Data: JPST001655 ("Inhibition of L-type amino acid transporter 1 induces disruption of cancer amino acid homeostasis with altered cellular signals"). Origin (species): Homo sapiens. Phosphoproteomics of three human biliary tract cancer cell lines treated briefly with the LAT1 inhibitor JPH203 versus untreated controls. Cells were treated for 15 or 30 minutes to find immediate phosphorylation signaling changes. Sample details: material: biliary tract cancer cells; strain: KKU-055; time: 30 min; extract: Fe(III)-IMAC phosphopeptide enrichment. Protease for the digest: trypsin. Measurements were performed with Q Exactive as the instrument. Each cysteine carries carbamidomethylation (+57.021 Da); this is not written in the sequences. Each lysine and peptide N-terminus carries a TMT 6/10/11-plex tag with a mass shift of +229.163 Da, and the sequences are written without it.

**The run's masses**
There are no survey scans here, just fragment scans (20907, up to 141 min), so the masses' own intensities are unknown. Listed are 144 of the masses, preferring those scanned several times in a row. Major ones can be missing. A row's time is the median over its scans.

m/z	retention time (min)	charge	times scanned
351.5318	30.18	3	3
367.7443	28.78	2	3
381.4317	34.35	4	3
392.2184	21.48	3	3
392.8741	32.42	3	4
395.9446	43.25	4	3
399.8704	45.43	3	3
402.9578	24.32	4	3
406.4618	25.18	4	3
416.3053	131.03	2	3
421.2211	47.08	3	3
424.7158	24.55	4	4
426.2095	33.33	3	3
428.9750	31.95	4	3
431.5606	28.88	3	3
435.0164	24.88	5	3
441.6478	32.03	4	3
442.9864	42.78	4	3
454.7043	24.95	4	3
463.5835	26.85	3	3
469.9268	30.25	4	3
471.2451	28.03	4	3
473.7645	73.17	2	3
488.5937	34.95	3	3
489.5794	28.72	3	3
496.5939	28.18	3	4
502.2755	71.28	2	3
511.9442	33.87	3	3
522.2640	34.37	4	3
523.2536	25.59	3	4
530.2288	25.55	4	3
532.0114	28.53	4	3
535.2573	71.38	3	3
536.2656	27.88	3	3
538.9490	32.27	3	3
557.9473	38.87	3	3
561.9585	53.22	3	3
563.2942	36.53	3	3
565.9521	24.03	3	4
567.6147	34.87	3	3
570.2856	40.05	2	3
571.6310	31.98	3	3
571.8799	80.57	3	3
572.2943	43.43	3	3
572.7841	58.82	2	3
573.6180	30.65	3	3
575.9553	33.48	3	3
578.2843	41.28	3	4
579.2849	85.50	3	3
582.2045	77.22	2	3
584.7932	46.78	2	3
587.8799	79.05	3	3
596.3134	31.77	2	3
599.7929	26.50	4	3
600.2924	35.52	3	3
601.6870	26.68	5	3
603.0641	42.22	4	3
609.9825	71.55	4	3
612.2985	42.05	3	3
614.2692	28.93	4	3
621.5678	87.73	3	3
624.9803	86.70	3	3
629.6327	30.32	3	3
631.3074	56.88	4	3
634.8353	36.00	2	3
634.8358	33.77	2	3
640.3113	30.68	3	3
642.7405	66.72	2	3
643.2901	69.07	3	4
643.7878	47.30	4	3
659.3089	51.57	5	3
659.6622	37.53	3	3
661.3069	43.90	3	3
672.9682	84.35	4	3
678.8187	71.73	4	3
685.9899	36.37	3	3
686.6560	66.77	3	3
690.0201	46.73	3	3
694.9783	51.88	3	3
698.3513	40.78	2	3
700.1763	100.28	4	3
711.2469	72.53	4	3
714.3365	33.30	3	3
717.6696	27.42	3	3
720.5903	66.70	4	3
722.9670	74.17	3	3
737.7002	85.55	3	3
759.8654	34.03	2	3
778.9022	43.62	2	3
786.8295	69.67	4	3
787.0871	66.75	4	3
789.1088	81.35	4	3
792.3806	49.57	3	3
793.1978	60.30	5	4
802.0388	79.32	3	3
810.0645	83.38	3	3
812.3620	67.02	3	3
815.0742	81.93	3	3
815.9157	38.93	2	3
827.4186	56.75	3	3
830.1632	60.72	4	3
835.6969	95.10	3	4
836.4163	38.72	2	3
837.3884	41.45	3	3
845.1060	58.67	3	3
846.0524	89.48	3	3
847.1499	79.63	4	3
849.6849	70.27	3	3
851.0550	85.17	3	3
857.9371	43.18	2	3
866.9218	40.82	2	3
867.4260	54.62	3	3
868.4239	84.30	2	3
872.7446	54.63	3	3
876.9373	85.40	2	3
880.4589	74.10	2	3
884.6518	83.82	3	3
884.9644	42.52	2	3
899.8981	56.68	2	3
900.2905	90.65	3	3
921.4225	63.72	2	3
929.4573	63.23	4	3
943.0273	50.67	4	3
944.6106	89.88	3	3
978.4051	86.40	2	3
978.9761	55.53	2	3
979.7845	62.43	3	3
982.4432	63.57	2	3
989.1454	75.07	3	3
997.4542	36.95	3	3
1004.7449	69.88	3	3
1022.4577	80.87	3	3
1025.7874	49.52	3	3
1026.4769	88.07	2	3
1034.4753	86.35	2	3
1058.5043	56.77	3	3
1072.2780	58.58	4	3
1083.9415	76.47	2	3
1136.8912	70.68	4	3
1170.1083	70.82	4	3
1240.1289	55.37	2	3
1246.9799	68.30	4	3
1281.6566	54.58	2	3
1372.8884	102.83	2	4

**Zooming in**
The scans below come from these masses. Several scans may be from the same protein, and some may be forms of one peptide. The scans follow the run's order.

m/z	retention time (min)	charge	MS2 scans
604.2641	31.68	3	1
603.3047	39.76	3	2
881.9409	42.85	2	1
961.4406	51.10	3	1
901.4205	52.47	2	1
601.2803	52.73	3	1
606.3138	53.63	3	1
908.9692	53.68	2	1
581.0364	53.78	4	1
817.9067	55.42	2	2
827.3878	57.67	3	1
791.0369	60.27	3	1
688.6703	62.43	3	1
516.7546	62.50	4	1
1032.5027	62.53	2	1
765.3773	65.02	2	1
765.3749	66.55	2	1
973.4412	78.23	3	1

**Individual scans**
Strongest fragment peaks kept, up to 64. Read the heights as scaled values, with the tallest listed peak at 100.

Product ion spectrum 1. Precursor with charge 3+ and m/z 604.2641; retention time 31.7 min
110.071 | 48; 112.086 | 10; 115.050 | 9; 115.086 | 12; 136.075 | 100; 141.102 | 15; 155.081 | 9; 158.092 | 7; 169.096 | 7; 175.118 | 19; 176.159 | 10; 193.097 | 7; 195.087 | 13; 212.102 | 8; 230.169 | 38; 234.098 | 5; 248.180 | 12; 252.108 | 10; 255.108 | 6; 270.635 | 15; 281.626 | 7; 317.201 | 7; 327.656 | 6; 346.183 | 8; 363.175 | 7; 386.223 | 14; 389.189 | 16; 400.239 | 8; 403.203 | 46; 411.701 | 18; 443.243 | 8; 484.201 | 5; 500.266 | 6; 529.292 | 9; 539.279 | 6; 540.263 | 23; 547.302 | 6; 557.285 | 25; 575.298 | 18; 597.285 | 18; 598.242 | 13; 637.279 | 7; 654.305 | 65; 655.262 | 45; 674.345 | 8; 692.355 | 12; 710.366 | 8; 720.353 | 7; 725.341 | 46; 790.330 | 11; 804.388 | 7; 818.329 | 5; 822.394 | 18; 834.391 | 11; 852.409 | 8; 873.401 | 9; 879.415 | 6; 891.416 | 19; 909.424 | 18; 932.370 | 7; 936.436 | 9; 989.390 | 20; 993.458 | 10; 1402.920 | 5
Possible sequences:
#1 SS(ph)GGGYGGGPAGGHGGNR	90%
#2 S(ph)SGGGYGGGPAGGHGGNR	5%
The fragments leave the site open.
Source protein: ATP-dependent DNA/RNA helicase DHX36 (DHX36, Q9H2U1)
Ion assignments (best match):
110.071 immonium H
112.086 immonium R-NH3
115.050 int. GG
136.075 immonium Y
141.102 int. PA-CO
155.081 int. GP
158.092 y1-NH3+
169.096 int. PA
175.118 y1+
195.087 int. GH
212.102 int. GGP
230.169 whole tag
252.108 int. GGH
270.635 y5++
317.201 b1+
327.656 y7++
346.183 y3+
363.175 y8++
386.223 b2-H3PO4+
403.203 y4+
411.701 y9++
443.243 b3-H3PO4+
484.201 b2+
500.266 b4-H3PO4+
540.263 y5+
557.285 b5-H3PO4+
597.285 y6+
598.242 b4+
637.279 y7-NH3+
654.305 y7+
655.262 b5+
720.353 b6-H3PO4+
725.341 y8+
790.330 a6+
818.329 b6+
822.394 y9+
834.391 b8-H3PO4+
879.415 y10+
891.416 b9-H3PO4+
932.370 b8+
936.436 y11+
989.390 b9+
993.458 y12+

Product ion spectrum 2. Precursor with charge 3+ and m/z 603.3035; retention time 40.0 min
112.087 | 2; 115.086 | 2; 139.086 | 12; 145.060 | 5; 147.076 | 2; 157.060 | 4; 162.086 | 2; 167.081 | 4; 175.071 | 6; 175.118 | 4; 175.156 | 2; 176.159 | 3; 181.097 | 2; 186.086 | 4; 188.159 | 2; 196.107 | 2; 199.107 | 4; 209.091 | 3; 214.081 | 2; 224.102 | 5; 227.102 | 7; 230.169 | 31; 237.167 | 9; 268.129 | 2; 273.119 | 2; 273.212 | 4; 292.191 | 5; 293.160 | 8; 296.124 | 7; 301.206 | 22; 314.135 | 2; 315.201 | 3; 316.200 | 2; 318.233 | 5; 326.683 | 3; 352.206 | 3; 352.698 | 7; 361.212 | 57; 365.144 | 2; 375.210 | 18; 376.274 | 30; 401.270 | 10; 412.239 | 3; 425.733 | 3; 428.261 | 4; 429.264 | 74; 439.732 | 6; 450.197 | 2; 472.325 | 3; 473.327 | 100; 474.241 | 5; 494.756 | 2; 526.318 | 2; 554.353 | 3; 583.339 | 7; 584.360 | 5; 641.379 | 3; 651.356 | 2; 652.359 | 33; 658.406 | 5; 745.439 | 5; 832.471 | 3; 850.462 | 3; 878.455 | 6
Possible sequences:
#1 AQPGS(ph)PESSGQPK	99%
Source protein: Transcriptional-regulating factor 1 (TRERF1, Q96PN7)
Ion assignments:
145.060 int. SG
147.076 int. SS-CO
157.060 int. SS-H2O
175.071 int. SS
186.086 int. GQ
199.107 int. PE-CO
209.091 int. PE-H2O
227.102 int. PE
230.169 whole tag
237.167 y2++
273.119 int. SGQ
273.212 a1+
296.124 int. PES-H2O
301.206 b1+
314.135 int. PES
376.274 y1+
401.270 a2+
412.239 b2-NH3+
429.264 b2+
473.327 y2+
526.318 b3+
583.339 b4+
584.360 y3-NH3+
641.379 y4-NH3+
652.359 b5-H3PO4+
658.406 y4+
745.439 y5+
832.471 y6+
878.455 b7-H3PO4+

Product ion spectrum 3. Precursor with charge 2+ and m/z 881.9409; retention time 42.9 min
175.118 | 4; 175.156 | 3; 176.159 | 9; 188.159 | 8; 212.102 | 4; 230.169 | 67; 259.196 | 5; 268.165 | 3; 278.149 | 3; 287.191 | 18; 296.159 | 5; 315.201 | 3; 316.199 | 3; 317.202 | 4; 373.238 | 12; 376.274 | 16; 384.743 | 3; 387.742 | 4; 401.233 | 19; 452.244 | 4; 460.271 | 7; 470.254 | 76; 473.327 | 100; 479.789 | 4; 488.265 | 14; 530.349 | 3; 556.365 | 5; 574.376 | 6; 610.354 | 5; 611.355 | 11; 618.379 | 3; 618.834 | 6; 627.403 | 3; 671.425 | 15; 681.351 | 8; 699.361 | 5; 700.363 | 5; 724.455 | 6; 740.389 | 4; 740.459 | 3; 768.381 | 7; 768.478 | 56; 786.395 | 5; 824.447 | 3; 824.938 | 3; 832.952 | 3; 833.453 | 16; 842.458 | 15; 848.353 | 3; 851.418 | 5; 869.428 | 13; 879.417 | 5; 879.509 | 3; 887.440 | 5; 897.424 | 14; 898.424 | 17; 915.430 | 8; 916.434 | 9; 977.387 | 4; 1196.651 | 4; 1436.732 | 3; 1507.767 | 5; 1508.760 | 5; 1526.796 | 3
Possible sequences:
#1 GNSPNS(ph)EPPTPK	70%
#2 GNS(ph)PNSEPPTPK	30%
The fragments leave the site open.
Source protein: Protein PRRC2A (PRRC2A, P48634)
Ion assignments (best match):
212.102 int. PN
230.169 whole tag
259.196 a1+
278.149 int. PPT-H2O
287.191 b1+
296.159 int. PPT
373.238 a2+
376.274 y1+
401.233 b2+
460.271 a3+
470.254 b3-H2O+
473.327 y2+
488.265 b3+
556.365 y3-H2O+
574.376 y3+
671.425 y4+
681.351 b5-H2O+
699.361 b5+
768.381 b6-H3PO4+
768.478 y5+
832.952 p-H3PO4++
848.353 b6-H2O+
879.509 y6-H2O+
897.424 b7-H3PO4+
977.387 b7-H2O+

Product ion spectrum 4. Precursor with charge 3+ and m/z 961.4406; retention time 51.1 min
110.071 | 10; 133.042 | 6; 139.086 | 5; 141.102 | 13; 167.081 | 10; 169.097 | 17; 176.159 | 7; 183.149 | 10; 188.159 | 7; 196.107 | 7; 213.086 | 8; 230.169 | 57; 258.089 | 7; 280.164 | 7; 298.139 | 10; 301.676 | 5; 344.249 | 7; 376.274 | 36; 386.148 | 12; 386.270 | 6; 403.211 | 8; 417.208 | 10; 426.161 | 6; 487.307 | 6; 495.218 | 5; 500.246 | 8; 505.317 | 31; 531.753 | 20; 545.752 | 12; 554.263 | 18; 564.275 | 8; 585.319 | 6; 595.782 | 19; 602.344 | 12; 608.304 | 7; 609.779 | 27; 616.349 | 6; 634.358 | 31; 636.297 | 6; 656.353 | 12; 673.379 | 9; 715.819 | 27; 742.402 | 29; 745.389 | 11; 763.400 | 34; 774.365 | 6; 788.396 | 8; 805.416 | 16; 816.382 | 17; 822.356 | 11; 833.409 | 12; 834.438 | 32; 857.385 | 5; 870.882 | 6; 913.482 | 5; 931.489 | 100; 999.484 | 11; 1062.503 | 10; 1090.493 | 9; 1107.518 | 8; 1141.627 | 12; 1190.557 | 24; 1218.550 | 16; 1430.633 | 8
Possible sequences:
#1 RSEACPCQPDSGS(ph)PLPAEEEK	80%
#2 RSEACPCQPDS(ph)GSPLPAEEEK	20%
The fragments leave the site open.
Source protein: Protein scribble homolog (SCRIB, Q14160)
Ion assignments (best match):
133.042 immonium C(cam)
141.102 int. PA-CO
169.097 int. PA
213.086 int. PD
230.169 whole tag
258.089 int. CP
298.139 int. PAE
301.676 b3++
376.274 y1+
386.148 int. PCQ
386.270 b1+
417.208 b5++
487.307 y2-H2O+
505.317 y2+
545.752 b7++
585.319 b3-NH3+
602.344 b3+
609.779 b8++
616.349 y3-H2O+
634.358 y3+
656.353 b4-NH3+
673.379 b4+
715.819 b10++
745.389 y4-H2O+
763.400 y4+
805.416 a5+
816.382 b5-NH3+
822.356 b13-H3PO4++
833.409 b5+
834.438 y5+
870.882 b14-H3PO4++
913.482 y6-H2O+
931.489 y6+
1062.503 a7+
1090.493 b7+
1141.627 y8+
1190.557 a8+
1218.550 b8+
1430.633 b10+

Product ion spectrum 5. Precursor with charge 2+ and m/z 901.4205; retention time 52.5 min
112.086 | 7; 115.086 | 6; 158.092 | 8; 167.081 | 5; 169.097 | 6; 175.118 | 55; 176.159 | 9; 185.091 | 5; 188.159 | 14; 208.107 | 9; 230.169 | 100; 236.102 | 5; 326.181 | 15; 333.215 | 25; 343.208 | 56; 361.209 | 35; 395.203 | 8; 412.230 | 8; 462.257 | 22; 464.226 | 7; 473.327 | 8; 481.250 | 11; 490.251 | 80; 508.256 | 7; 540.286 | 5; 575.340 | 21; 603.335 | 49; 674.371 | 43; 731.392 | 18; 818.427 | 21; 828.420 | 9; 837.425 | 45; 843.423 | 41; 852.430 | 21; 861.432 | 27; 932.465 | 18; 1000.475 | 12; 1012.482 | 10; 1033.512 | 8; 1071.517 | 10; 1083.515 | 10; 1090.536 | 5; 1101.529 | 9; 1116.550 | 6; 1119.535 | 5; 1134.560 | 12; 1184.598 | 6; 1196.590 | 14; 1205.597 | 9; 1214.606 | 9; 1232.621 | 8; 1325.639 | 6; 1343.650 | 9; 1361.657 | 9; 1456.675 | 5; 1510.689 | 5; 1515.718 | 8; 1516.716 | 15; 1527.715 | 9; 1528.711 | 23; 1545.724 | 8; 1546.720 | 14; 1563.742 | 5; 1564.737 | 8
Possible sequences:
#1 MELAGSNTTASS(ph)PAR	98%
Source protein: Bromodomain adjacent to zinc finger domain protein 2A (BAZ2A, Q9UIF9)
Ion assignments:
112.086 immonium R-NH3
158.092 y1-NH3+
169.097 int. PA
175.118 y1+
230.169 whole tag
326.181 y3-NH3+
333.215 a1+
343.208 y3+
361.209 b1+
412.230 y4-H3PO4+
462.257 a2+
490.251 b2+
575.340 a3+
603.335 b3+
674.371 b4+
731.392 b5+
818.427 b6+
852.430 p-H3PO4++
932.465 b7+
1033.512 b8+
1101.529 y12-H3PO4+
1116.550 b9-H2O+
1134.560 b9+
1205.597 b10+
1214.606 y13-H3PO4+
1343.650 y14-H3PO4+
1361.657 b12-H3PO4+

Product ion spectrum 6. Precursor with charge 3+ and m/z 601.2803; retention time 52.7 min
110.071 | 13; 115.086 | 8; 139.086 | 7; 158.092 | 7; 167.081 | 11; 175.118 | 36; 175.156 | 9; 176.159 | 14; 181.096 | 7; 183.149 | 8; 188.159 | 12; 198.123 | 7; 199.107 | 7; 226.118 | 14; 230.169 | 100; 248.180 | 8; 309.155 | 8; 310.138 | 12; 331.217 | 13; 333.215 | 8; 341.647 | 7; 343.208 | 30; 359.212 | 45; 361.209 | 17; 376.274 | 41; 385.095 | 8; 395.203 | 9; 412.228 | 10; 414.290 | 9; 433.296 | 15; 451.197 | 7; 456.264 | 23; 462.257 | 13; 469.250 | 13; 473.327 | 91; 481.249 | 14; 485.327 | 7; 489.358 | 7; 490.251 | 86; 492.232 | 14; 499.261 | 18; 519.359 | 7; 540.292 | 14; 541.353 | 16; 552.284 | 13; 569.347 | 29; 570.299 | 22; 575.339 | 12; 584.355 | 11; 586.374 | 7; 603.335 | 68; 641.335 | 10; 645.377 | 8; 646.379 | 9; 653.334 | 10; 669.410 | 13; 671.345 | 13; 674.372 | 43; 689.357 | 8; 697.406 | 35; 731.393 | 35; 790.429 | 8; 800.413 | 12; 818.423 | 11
Same neutral mass as scan 5, in a different charge state and at about the same time. The peaks in common include that scan's b1+, b2+, b3+, b4+, b5+, b6+, y1+ and y3+.
Possible sequences:
#1 MELAGSNTTASS(ph)PAR	95%
#2 MELAGSNTTAS(ph)SPAR	5%
The fragments leave the site open.
Source protein: Bromodomain adjacent to zinc finger domain protein 2A (BAZ2A, Q9UIF9)
Ion assignments (best match):
158.092 y1-NH3+
175.118 y1+
230.169 whole tag
333.215 a1+
343.208 y3+
361.209 b1+
412.228 y4-H3PO4+
462.257 a2+
490.251 b2+
499.261 y5-H3PO4+
570.299 y6-H3PO4+
575.339 a3+
603.335 b3+
646.379 a4+
671.345 y7-H3PO4+
674.372 b4+
731.393 b5+
790.429 a6+
800.413 b6-H2O+
818.423 b6+

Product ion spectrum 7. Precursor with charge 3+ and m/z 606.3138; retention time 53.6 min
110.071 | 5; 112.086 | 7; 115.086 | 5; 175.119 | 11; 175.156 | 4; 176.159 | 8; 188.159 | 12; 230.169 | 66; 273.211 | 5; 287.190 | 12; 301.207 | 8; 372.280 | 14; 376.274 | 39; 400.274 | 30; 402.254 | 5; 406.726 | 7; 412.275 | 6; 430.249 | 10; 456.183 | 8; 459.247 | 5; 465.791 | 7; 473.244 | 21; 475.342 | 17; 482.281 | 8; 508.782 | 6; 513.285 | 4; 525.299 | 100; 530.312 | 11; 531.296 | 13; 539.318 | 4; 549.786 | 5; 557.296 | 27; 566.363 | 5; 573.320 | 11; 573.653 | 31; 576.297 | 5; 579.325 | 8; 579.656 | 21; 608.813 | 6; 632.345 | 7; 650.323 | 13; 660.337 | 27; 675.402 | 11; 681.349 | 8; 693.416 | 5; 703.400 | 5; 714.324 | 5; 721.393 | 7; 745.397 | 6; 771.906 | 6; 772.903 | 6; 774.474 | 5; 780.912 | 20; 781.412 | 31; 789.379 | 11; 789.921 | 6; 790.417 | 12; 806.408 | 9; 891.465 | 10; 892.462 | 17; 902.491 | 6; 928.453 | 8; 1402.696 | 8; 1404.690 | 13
Possible sequences:
#1 AETEERVS(ph)MVK	99%
Source protein: Protein FAM171B (FAM171B, Q6P995)
Ion assignments:
112.086 immonium R-NH3
230.169 whole tag
273.211 a1+
301.207 b1+
376.274 y1+
402.254 a2+
430.249 b2+
465.791 y6-H3PO4++
473.244 b6++
475.342 y2+
513.285 b3-H2O+
530.312 y7-H3PO4++
531.296 b3+
573.653 p-H3PO4+++
632.345 a4+
660.337 b4+
675.402 y4-H3PO4+
774.474 y5-H3PO4+
789.379 b5+
928.453 b6-NH3+

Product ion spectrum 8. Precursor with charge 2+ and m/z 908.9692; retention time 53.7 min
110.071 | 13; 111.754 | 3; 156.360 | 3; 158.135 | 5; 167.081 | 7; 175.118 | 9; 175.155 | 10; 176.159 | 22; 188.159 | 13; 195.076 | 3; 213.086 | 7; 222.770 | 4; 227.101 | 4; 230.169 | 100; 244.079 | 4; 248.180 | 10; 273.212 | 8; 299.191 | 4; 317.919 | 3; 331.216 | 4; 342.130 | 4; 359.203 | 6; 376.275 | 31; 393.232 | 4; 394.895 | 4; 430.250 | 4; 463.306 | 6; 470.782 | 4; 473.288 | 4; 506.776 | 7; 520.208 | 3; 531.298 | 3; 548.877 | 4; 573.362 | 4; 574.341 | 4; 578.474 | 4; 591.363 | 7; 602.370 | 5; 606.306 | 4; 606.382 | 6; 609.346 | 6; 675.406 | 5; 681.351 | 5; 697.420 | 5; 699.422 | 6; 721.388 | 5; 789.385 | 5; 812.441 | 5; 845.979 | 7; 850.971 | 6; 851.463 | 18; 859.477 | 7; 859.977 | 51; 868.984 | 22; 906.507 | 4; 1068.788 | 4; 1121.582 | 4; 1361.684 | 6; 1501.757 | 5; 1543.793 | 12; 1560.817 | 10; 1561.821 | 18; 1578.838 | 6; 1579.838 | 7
The same neutral mass as scan 7, at another charge and at about the same time. Recurring here: that scan's b2+, b3+, b5+ and y1+.
Possible sequences:
#1 AETEERVS(ph)MVK	99%
Source protein: Protein FAM171B (FAM171B, Q6P995)
Ion assignments:
230.169 whole tag
273.212 a1+
376.275 y1+
430.250 b2+
531.298 b3+
606.382 y3+
675.406 y4-H3PO4+
789.385 b5+
859.977 p-H3PO4++

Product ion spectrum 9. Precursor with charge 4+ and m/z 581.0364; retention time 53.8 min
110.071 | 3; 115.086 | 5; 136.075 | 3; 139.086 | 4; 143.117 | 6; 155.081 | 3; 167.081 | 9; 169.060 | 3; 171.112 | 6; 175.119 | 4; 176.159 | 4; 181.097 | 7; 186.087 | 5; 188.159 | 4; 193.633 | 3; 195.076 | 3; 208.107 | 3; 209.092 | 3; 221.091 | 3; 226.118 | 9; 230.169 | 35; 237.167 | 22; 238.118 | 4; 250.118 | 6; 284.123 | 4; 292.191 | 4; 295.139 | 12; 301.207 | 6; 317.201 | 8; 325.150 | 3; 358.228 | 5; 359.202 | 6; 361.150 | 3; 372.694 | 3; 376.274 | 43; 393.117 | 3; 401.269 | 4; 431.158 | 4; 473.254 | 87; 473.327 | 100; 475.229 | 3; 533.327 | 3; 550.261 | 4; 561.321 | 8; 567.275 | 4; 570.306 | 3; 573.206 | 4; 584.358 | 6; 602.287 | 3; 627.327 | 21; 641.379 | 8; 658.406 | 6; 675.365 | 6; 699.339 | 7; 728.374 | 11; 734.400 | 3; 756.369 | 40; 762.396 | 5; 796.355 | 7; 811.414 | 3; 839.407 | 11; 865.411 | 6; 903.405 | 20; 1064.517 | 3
Possible sequences:
#1 AGDPGEM(ox)PQS(ph)PTGLGQPK	85%
#2 AGDPGEM(ox)PQSPT(ph)GLGQPK	10%
The fragments leave the site open.
Source protein: Bromodomain adjacent to zinc finger domain protein 2A (BAZ2A, Q9UIF9)
Ion assignments (best match):
143.117 int. GL-CO
155.081 int. PG
171.112 int. GL
186.087 int. GQ
226.118 int. PQ
230.169 whole tag
237.167 y2++
284.123 int. PGE
301.207 b1+
358.228 b2+
376.274 y1+
393.117 int. PQS(ph)
431.158 int. PGEM(ox)
473.254 b3+
473.327 y2+
570.306 b4+
584.358 y3-NH3+
627.327 b5+
641.379 y4-NH3+
658.406 y4+
728.374 a6+
756.369 b6+
839.407 b7-CH4SO+
903.405 b7+
1064.517 b9-CH4SO+

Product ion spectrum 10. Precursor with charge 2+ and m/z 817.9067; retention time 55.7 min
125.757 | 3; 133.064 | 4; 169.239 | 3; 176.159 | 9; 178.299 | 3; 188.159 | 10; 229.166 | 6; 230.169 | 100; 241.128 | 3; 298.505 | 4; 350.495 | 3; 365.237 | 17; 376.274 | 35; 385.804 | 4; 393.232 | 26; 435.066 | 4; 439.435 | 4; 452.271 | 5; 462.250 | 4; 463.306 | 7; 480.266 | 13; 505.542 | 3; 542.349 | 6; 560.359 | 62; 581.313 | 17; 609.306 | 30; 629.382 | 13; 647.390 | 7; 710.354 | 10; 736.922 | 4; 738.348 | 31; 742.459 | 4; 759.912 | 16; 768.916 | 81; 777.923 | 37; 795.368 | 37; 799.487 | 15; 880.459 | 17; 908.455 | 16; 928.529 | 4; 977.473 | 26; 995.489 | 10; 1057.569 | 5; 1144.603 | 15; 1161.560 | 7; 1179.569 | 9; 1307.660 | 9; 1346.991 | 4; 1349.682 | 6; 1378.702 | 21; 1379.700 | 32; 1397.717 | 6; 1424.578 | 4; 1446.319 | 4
Possible sequences:
#1 YSEEGLS(ph)PSK	99%
Source protein: Bromodomain adjacent to zinc finger domain protein 2A (BAZ2A, Q9UIF9)
Ion assignments:
230.169 whole tag
365.237 a1+
376.274 y1+
393.232 b1+
452.271 a2+
462.250 b2-H2O+
463.306 y2+
480.266 b2+
542.349 y3-H2O+
560.359 y3+
581.313 a3+
609.306 b3+
629.382 y4-H3PO4+
710.354 a4+
738.348 b4+
742.459 y5-H3PO4+
768.916 p-H3PO4++
795.368 b5+
799.487 y6-H3PO4+
880.459 a6+
908.455 b6+
928.529 y7-H3PO4+
977.473 b7-H3PO4+
1057.569 y8-H3PO4+
1144.603 y9-H3PO4+
1161.560 b9-H3PO4+

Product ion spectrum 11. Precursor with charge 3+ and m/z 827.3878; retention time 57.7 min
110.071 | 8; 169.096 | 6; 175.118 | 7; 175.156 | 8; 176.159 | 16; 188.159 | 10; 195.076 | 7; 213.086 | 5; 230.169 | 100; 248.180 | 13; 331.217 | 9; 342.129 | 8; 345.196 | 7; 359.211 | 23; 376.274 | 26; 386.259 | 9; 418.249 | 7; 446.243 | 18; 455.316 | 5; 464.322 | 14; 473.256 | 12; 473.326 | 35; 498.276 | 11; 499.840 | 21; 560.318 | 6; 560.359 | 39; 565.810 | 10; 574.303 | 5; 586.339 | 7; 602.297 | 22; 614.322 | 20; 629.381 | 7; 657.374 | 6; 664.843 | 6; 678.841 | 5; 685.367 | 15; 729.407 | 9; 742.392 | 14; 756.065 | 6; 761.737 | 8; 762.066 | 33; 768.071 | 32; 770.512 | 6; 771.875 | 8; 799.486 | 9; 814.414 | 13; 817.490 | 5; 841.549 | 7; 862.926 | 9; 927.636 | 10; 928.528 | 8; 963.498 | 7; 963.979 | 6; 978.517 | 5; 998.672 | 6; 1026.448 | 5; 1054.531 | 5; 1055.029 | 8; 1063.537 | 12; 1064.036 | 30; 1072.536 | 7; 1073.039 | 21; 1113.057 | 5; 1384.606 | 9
Possible sequences:
#1 ESPAAGPRYS(ph)EEGLS(ph)PSK	95%
Source protein: Bromodomain adjacent to zinc finger domain protein 2A (BAZ2A, Q9UIF9)
Ion assignments:
230.169 whole tag
331.217 a1+
359.211 b1+
376.274 y1+
418.249 a2+
446.243 b2+
498.276 b8++
560.359 y3+
614.322 b10-H3PO4++
629.381 y4-H3PO4+
657.374 a5+
678.841 b11-H3PO4++
685.367 b5+
742.392 b6+
771.875 b13-H3PO4++
799.486 y6-H3PO4+
928.528 y7-H3PO4+
978.517 b8-NH3+

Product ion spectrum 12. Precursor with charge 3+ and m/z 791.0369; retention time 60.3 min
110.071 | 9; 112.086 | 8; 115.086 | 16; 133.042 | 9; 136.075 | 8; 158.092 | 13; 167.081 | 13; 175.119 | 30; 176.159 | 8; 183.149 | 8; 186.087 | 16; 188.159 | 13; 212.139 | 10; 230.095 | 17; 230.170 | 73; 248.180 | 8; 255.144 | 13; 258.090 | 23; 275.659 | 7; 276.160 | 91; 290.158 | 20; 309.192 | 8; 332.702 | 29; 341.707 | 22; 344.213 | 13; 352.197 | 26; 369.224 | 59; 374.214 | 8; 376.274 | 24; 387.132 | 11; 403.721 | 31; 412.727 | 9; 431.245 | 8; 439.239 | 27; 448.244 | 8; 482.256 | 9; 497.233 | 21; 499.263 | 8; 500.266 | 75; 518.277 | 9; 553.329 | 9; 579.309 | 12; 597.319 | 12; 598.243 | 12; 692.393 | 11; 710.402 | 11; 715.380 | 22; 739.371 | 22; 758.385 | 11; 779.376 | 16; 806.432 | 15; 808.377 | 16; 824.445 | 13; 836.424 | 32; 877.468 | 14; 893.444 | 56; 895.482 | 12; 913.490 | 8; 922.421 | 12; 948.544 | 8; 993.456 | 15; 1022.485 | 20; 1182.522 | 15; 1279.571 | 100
Possible sequences:
#1 GGSS(ph)PLNAVPCEGPPGSEPPR	98%
Source protein: Protein PRRC2A (PRRC2A, P48634)
Ion assignments:
112.086 immonium R-NH3
133.042 immonium C(cam)
158.092 y1-NH3+
175.119 y1+
186.087 int. NA
230.095 int. PC-CO
230.170 whole tag
255.144 y2-NH3+
258.090 int. PC
344.213 b2+
352.197 y3-NH3+
369.224 y3+
387.132 int. PCE
431.245 b3+
500.266 b4-H3PO4+
597.319 b5-H3PO4+
598.243 b4+
710.402 b6-H3PO4+
739.371 y7+
808.377 b6+
824.445 b7-H3PO4+
836.424 y8+
893.444 y9+
895.482 b8-H3PO4+
922.421 b7+
993.456 b8+
1022.485 y10+
1182.522 y11+
1279.571 y12+

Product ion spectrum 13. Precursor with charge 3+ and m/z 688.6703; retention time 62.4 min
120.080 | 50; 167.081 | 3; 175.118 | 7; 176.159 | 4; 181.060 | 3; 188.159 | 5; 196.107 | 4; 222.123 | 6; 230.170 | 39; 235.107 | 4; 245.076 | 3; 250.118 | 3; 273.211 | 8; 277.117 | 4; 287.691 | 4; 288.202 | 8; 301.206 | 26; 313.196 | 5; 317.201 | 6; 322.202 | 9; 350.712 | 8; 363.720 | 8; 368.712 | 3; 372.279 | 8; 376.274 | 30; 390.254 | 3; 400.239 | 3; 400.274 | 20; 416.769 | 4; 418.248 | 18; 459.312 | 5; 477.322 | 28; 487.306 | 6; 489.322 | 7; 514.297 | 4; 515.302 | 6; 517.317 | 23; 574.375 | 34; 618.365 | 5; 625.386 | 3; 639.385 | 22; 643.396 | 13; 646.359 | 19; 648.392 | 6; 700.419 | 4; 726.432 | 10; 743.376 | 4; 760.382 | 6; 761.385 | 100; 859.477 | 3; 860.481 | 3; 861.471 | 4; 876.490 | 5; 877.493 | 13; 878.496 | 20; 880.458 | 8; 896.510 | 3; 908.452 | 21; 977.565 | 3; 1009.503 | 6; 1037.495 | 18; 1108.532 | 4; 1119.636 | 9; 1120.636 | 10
Possible sequences:
#1 STVEDFEANTS(ph)PTK	98%
Source protein: Protein FAM171B (FAM171B, Q6P995)
Ion assignments:
120.080 immonium F
230.170 whole tag
245.076 int. ED
277.117 int. FE
287.691 y3++
317.201 b1+
322.202 y4-H3PO4++
376.274 y1+
390.254 a2+
400.239 b2-H2O+
418.248 b2+
459.312 y2-H2O+
477.322 y2+
489.322 a3+
517.317 b3+
574.375 y3+
618.365 a4+
643.396 y4-H3PO4+
646.359 b4+
743.376 b5-H2O+
761.385 b5+
880.458 a6+
908.452 b6+
1009.503 a7+
1037.495 b7+
1108.532 b8+

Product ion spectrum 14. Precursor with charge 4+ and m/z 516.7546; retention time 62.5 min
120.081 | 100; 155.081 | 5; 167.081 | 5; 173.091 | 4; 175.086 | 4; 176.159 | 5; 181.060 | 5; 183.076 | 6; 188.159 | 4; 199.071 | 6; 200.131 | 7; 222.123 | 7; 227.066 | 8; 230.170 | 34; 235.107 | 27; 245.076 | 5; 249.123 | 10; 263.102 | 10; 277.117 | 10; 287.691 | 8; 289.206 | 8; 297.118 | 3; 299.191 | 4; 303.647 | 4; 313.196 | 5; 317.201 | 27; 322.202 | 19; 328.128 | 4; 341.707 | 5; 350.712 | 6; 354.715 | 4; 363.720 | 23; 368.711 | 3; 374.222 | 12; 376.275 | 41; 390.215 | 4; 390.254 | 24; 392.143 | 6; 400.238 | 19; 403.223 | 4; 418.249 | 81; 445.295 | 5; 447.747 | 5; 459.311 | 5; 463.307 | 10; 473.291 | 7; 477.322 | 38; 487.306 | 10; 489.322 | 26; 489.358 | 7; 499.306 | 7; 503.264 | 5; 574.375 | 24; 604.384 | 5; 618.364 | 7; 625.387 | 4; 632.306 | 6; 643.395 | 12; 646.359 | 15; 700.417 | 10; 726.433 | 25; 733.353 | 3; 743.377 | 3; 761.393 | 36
The same neutral mass as scan 13, in a different charge state and at about the same time. Shared peaks include that scan's b1+, b2+, b4+, y1+, y2+, y3+ and y3++.
Possible sequences:
#1 STVEDFEANTS(ph)PTK	99%
Source protein: Protein FAM171B (FAM171B, Q6P995)
Ion assignments:
120.081 immonium F
227.066 int. ED-H2O
230.170 whole tag
235.107 int. DF-CO
245.076 int. ED
249.123 int. FE-CO
263.102 int. DF
277.117 int. FE
287.691 y3++
289.206 a1+
317.201 b1+
322.202 y4-H3PO4++
376.275 y1+
390.254 a2+
392.143 int. EDF
400.238 b2-H2O+
418.249 b2+
459.311 y2-H2O+
477.322 y2+
489.322 a3+
499.306 b3-H2O+
574.375 y3+
618.364 a4+
643.395 y4-H3PO4+
646.359 b4+
743.377 b5-H2O+

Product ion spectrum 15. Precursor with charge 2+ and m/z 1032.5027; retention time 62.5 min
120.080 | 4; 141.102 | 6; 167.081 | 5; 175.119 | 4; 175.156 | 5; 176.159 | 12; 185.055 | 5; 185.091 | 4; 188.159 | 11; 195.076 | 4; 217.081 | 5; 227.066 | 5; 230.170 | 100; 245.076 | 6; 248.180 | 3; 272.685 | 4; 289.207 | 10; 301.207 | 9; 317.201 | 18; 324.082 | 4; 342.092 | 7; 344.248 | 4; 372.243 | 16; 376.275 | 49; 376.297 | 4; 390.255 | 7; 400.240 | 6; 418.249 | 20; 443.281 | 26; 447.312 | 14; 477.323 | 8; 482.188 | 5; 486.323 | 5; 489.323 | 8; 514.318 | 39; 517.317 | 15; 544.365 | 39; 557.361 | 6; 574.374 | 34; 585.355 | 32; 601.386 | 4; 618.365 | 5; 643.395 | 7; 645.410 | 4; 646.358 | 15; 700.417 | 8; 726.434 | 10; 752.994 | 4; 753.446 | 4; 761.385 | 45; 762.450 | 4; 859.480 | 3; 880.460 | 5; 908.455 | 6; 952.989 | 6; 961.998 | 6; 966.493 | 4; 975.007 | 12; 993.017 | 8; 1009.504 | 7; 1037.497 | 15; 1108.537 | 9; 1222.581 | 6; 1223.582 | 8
Same neutral mass as scan 14, in a different charge state and at about the same time. Recurring here: that scan's b1+, b2+, b4+, y1+, y2+ and y3+.
Possible sequences:
#1 STVEDFEANTS(ph)PTK	95%
#2 STVEDFEANT(ph)SPTK	5%
The fragments leave the site open.
Source protein: Protein FAM171B (FAM171B, Q6P995)
Ion assignments (best match):
120.080 immonium F
230.170 whole tag
289.207 a1+
317.201 b1+
376.275 y1+
390.255 a2+
400.240 b2-H2O+
418.249 b2+
477.323 y2+
489.323 a3+
517.317 b3+
574.374 y3+
618.365 a4+
643.395 y4-H3PO4+
646.358 b4+
761.385 b5+
880.460 a6+
908.455 b6+
1009.504 a7+
1037.497 b7+
1108.537 b8+
1222.581 b9+
1223.582 b9+ iso1

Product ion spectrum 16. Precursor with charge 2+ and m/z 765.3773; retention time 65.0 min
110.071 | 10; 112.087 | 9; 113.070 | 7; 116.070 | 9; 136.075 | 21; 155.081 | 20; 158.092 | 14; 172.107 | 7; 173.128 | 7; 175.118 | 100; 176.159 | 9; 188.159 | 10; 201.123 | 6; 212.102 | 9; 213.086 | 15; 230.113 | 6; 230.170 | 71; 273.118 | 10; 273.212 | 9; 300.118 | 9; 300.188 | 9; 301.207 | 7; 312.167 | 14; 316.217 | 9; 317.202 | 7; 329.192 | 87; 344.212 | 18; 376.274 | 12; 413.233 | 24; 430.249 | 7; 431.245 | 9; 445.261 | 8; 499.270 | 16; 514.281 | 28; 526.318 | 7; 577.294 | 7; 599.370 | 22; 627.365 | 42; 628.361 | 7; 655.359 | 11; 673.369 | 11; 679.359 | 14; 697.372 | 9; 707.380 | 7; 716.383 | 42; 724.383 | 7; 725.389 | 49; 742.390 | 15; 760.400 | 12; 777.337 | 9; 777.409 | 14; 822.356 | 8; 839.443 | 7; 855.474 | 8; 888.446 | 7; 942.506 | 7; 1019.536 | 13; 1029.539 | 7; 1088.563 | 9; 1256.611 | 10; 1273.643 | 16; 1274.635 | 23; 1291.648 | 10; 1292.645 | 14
Possible sequences:
#1 NS(ph)LESISSIDR	99%
Source protein: Protein scribble homolog (SCRIB, Q14160)
Ion assignments:
112.087 immonium R-NH3
158.092 y1-NH3+
175.118 y1+
230.170 whole tag
273.118 y2-NH3+
316.217 a1+
344.212 b1+
413.233 b2-H3PO4+
526.318 b3-H3PO4+
577.294 y5+
655.359 b4-H3PO4+
716.383 p-H3PO4++
742.390 b5-H3PO4+
777.409 y7+
822.356 b5-H2O+
855.474 b6-H3PO4+
888.446 y8-H2O+
942.506 b7-H3PO4+
1019.536 y9+
1029.539 b8-H3PO4+
1088.563 y10-H3PO4+

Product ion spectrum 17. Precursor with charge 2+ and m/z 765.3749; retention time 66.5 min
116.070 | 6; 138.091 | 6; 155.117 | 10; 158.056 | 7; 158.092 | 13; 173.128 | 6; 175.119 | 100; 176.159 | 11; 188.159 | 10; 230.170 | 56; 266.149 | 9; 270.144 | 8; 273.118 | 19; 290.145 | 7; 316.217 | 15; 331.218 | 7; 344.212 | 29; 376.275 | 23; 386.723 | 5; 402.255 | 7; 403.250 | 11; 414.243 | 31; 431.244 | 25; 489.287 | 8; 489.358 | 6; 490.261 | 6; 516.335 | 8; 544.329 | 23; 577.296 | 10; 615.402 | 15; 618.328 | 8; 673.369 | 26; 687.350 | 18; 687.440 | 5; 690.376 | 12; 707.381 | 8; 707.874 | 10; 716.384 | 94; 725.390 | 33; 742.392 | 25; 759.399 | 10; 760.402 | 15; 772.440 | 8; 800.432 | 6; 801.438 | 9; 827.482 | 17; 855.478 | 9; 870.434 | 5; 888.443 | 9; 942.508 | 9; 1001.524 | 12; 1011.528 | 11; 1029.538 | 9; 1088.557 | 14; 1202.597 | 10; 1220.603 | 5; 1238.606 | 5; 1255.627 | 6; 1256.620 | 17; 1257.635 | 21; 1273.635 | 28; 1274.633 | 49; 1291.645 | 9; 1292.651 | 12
Same precursor as scan 16, but 2 min later. A modification may sit on another residue here, which would move the fragments between the two sites. The peaks in common include that scan's b1+, y1+ and y5+.
Possible sequences:
#1 NSLES(ph)ISSIDR	95%
#2 NSLESIS(ph)SIDR	5%
The fragments leave the site open.
Source protein: Protein scribble homolog (SCRIB, Q14160)
Ion assignments (best match):
158.092 y1-NH3+
175.119 y1+
230.170 whole tag
273.118 y2-NH3+
290.145 y2+
316.217 a1+
344.212 b1+
403.250 a2+
431.244 b2+
490.261 y4+
516.335 a3+
544.329 b3+
577.296 y5+
673.369 b4+
690.376 y6+
716.384 p-H3PO4++
742.392 b5-H3PO4+
759.399 y7-H3PO4+
855.478 b6-H3PO4+
888.443 y8-H3PO4+
942.508 b7-H3PO4+
1001.524 y9-H3PO4+
1029.538 b8-H3PO4+
1088.557 y10-H3PO4+

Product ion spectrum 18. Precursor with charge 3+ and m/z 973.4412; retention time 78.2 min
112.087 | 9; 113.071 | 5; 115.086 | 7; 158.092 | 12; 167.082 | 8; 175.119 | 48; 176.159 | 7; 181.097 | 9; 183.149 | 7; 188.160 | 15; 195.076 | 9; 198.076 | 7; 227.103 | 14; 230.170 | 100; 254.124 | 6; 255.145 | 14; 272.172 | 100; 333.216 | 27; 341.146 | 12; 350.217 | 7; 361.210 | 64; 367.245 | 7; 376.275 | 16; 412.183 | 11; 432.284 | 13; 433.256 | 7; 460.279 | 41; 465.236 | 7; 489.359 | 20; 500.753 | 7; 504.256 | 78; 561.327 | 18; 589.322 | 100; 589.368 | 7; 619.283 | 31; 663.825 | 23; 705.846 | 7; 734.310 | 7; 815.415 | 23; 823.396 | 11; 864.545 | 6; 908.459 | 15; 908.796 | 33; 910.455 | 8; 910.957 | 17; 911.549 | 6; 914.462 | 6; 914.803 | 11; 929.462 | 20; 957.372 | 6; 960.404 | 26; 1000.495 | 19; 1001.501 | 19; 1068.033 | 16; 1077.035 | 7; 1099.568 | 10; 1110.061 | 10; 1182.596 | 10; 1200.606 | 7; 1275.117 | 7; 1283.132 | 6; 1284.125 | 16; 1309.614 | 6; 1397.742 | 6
Possible sequences:
#1 MVEPENAVTIT(ph)PLRPEDDYS(ph)PR	95%
Source protein: Protein scribble homolog (SCRIB, Q14160)
Ion assignments:
112.087 immonium R-NH3
158.092 y1-NH3+
175.119 y1+
227.103 int. EP
230.170 whole tag
255.145 y2-NH3+
272.172 y2+
333.216 a1+
341.146 int. PEN
361.210 b1+
367.245 int. PLR
412.183 int. PENA
432.284 a2+
460.279 b2+
504.256 y4-H3PO4+
561.327 a3+
589.322 b3+
619.283 y5-H3PO4+
663.825 y11-H3PO4++
734.310 y6-H3PO4+
815.415 b5+
929.462 b6+
960.404 y8-H3PO4+
1000.495 b7+
1001.501 b7+ iso1
1099.568 b8+
1110.061 b18-H3PO4++
1182.596 b9-H2O+
1200.606 b9+

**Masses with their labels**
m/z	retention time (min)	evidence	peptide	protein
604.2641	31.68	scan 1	SS(ph)GGGYGGGPAGGHGGNR (site uncertain)	DHX36
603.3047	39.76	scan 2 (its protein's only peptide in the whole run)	AQPGS(ph)PESSGQPK	TRERF1 (rests on one peptide)
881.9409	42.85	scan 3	GNSPNS(ph)EPPTPK (site uncertain)	PRRC2A
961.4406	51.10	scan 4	RSEACPCQPDSGS(ph)PLPAEEEK (site uncertain)	SCRIB
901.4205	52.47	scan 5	MELAGSNTTASS(ph)PAR	BAZ2A
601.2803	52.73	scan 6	MELAGSNTTASS(ph)PAR (site uncertain)	BAZ2A
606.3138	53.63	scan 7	AETEERVS(ph)MVK	FAM171B
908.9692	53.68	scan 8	AETEERVS(ph)MVK	FAM171B
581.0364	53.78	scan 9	AGDPGEM(ox)PQS(ph)PTGLGQPK (site uncertain)	BAZ2A
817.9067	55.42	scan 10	YSEEGLS(ph)PSK	BAZ2A
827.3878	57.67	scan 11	ESPAAGPRYS(ph)EEGLS(ph)PSK	BAZ2A
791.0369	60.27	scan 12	GGSS(ph)PLNAVPCEGPPGSEPPR	PRRC2A
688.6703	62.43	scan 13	STVEDFEANTS(ph)PTK	FAM171B
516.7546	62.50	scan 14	STVEDFEANTS(ph)PTK	FAM171B
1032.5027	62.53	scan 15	STVEDFEANTS(ph)PTK (site uncertain)	FAM171B
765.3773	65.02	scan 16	NS(ph)LESISSIDR	SCRIB
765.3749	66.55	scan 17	NSLES(ph)ISSIDR (site uncertain)	SCRIB
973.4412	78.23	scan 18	MVEPENAVTIT(ph)PLRPEDDYS(ph)PR	SCRIB

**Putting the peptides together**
- Scans 3 and 12: 2 peptides of Protein PRRC2A (PRRC2A, P48634). These scans cover residues 378-389 and 1688-1708 of its 2157 residues.
- Scans 4, 16, 17 and 18: 3 peptides of Protein scribble homolog (SCRIB, Q14160). These scans cover residues 492-512, 816-837 and 1219-1229 of its 1655 residues.
- Scans 5, 6, 9, 10 and 11: 4 peptides of Bromodomain adjacent to zinc finger domain protein 2A (BAZ2A, Q9UIF9). These scans cover residues 1173-1187, 1388-1405 and 1769-1786 of its 1905 residues.
- Scans 7, 8, 13, 14 and 15: 2 peptides of Protein FAM171B (FAM171B, Q6P995). These scans cover residues 445-455 and 784-797 of its 826 residues.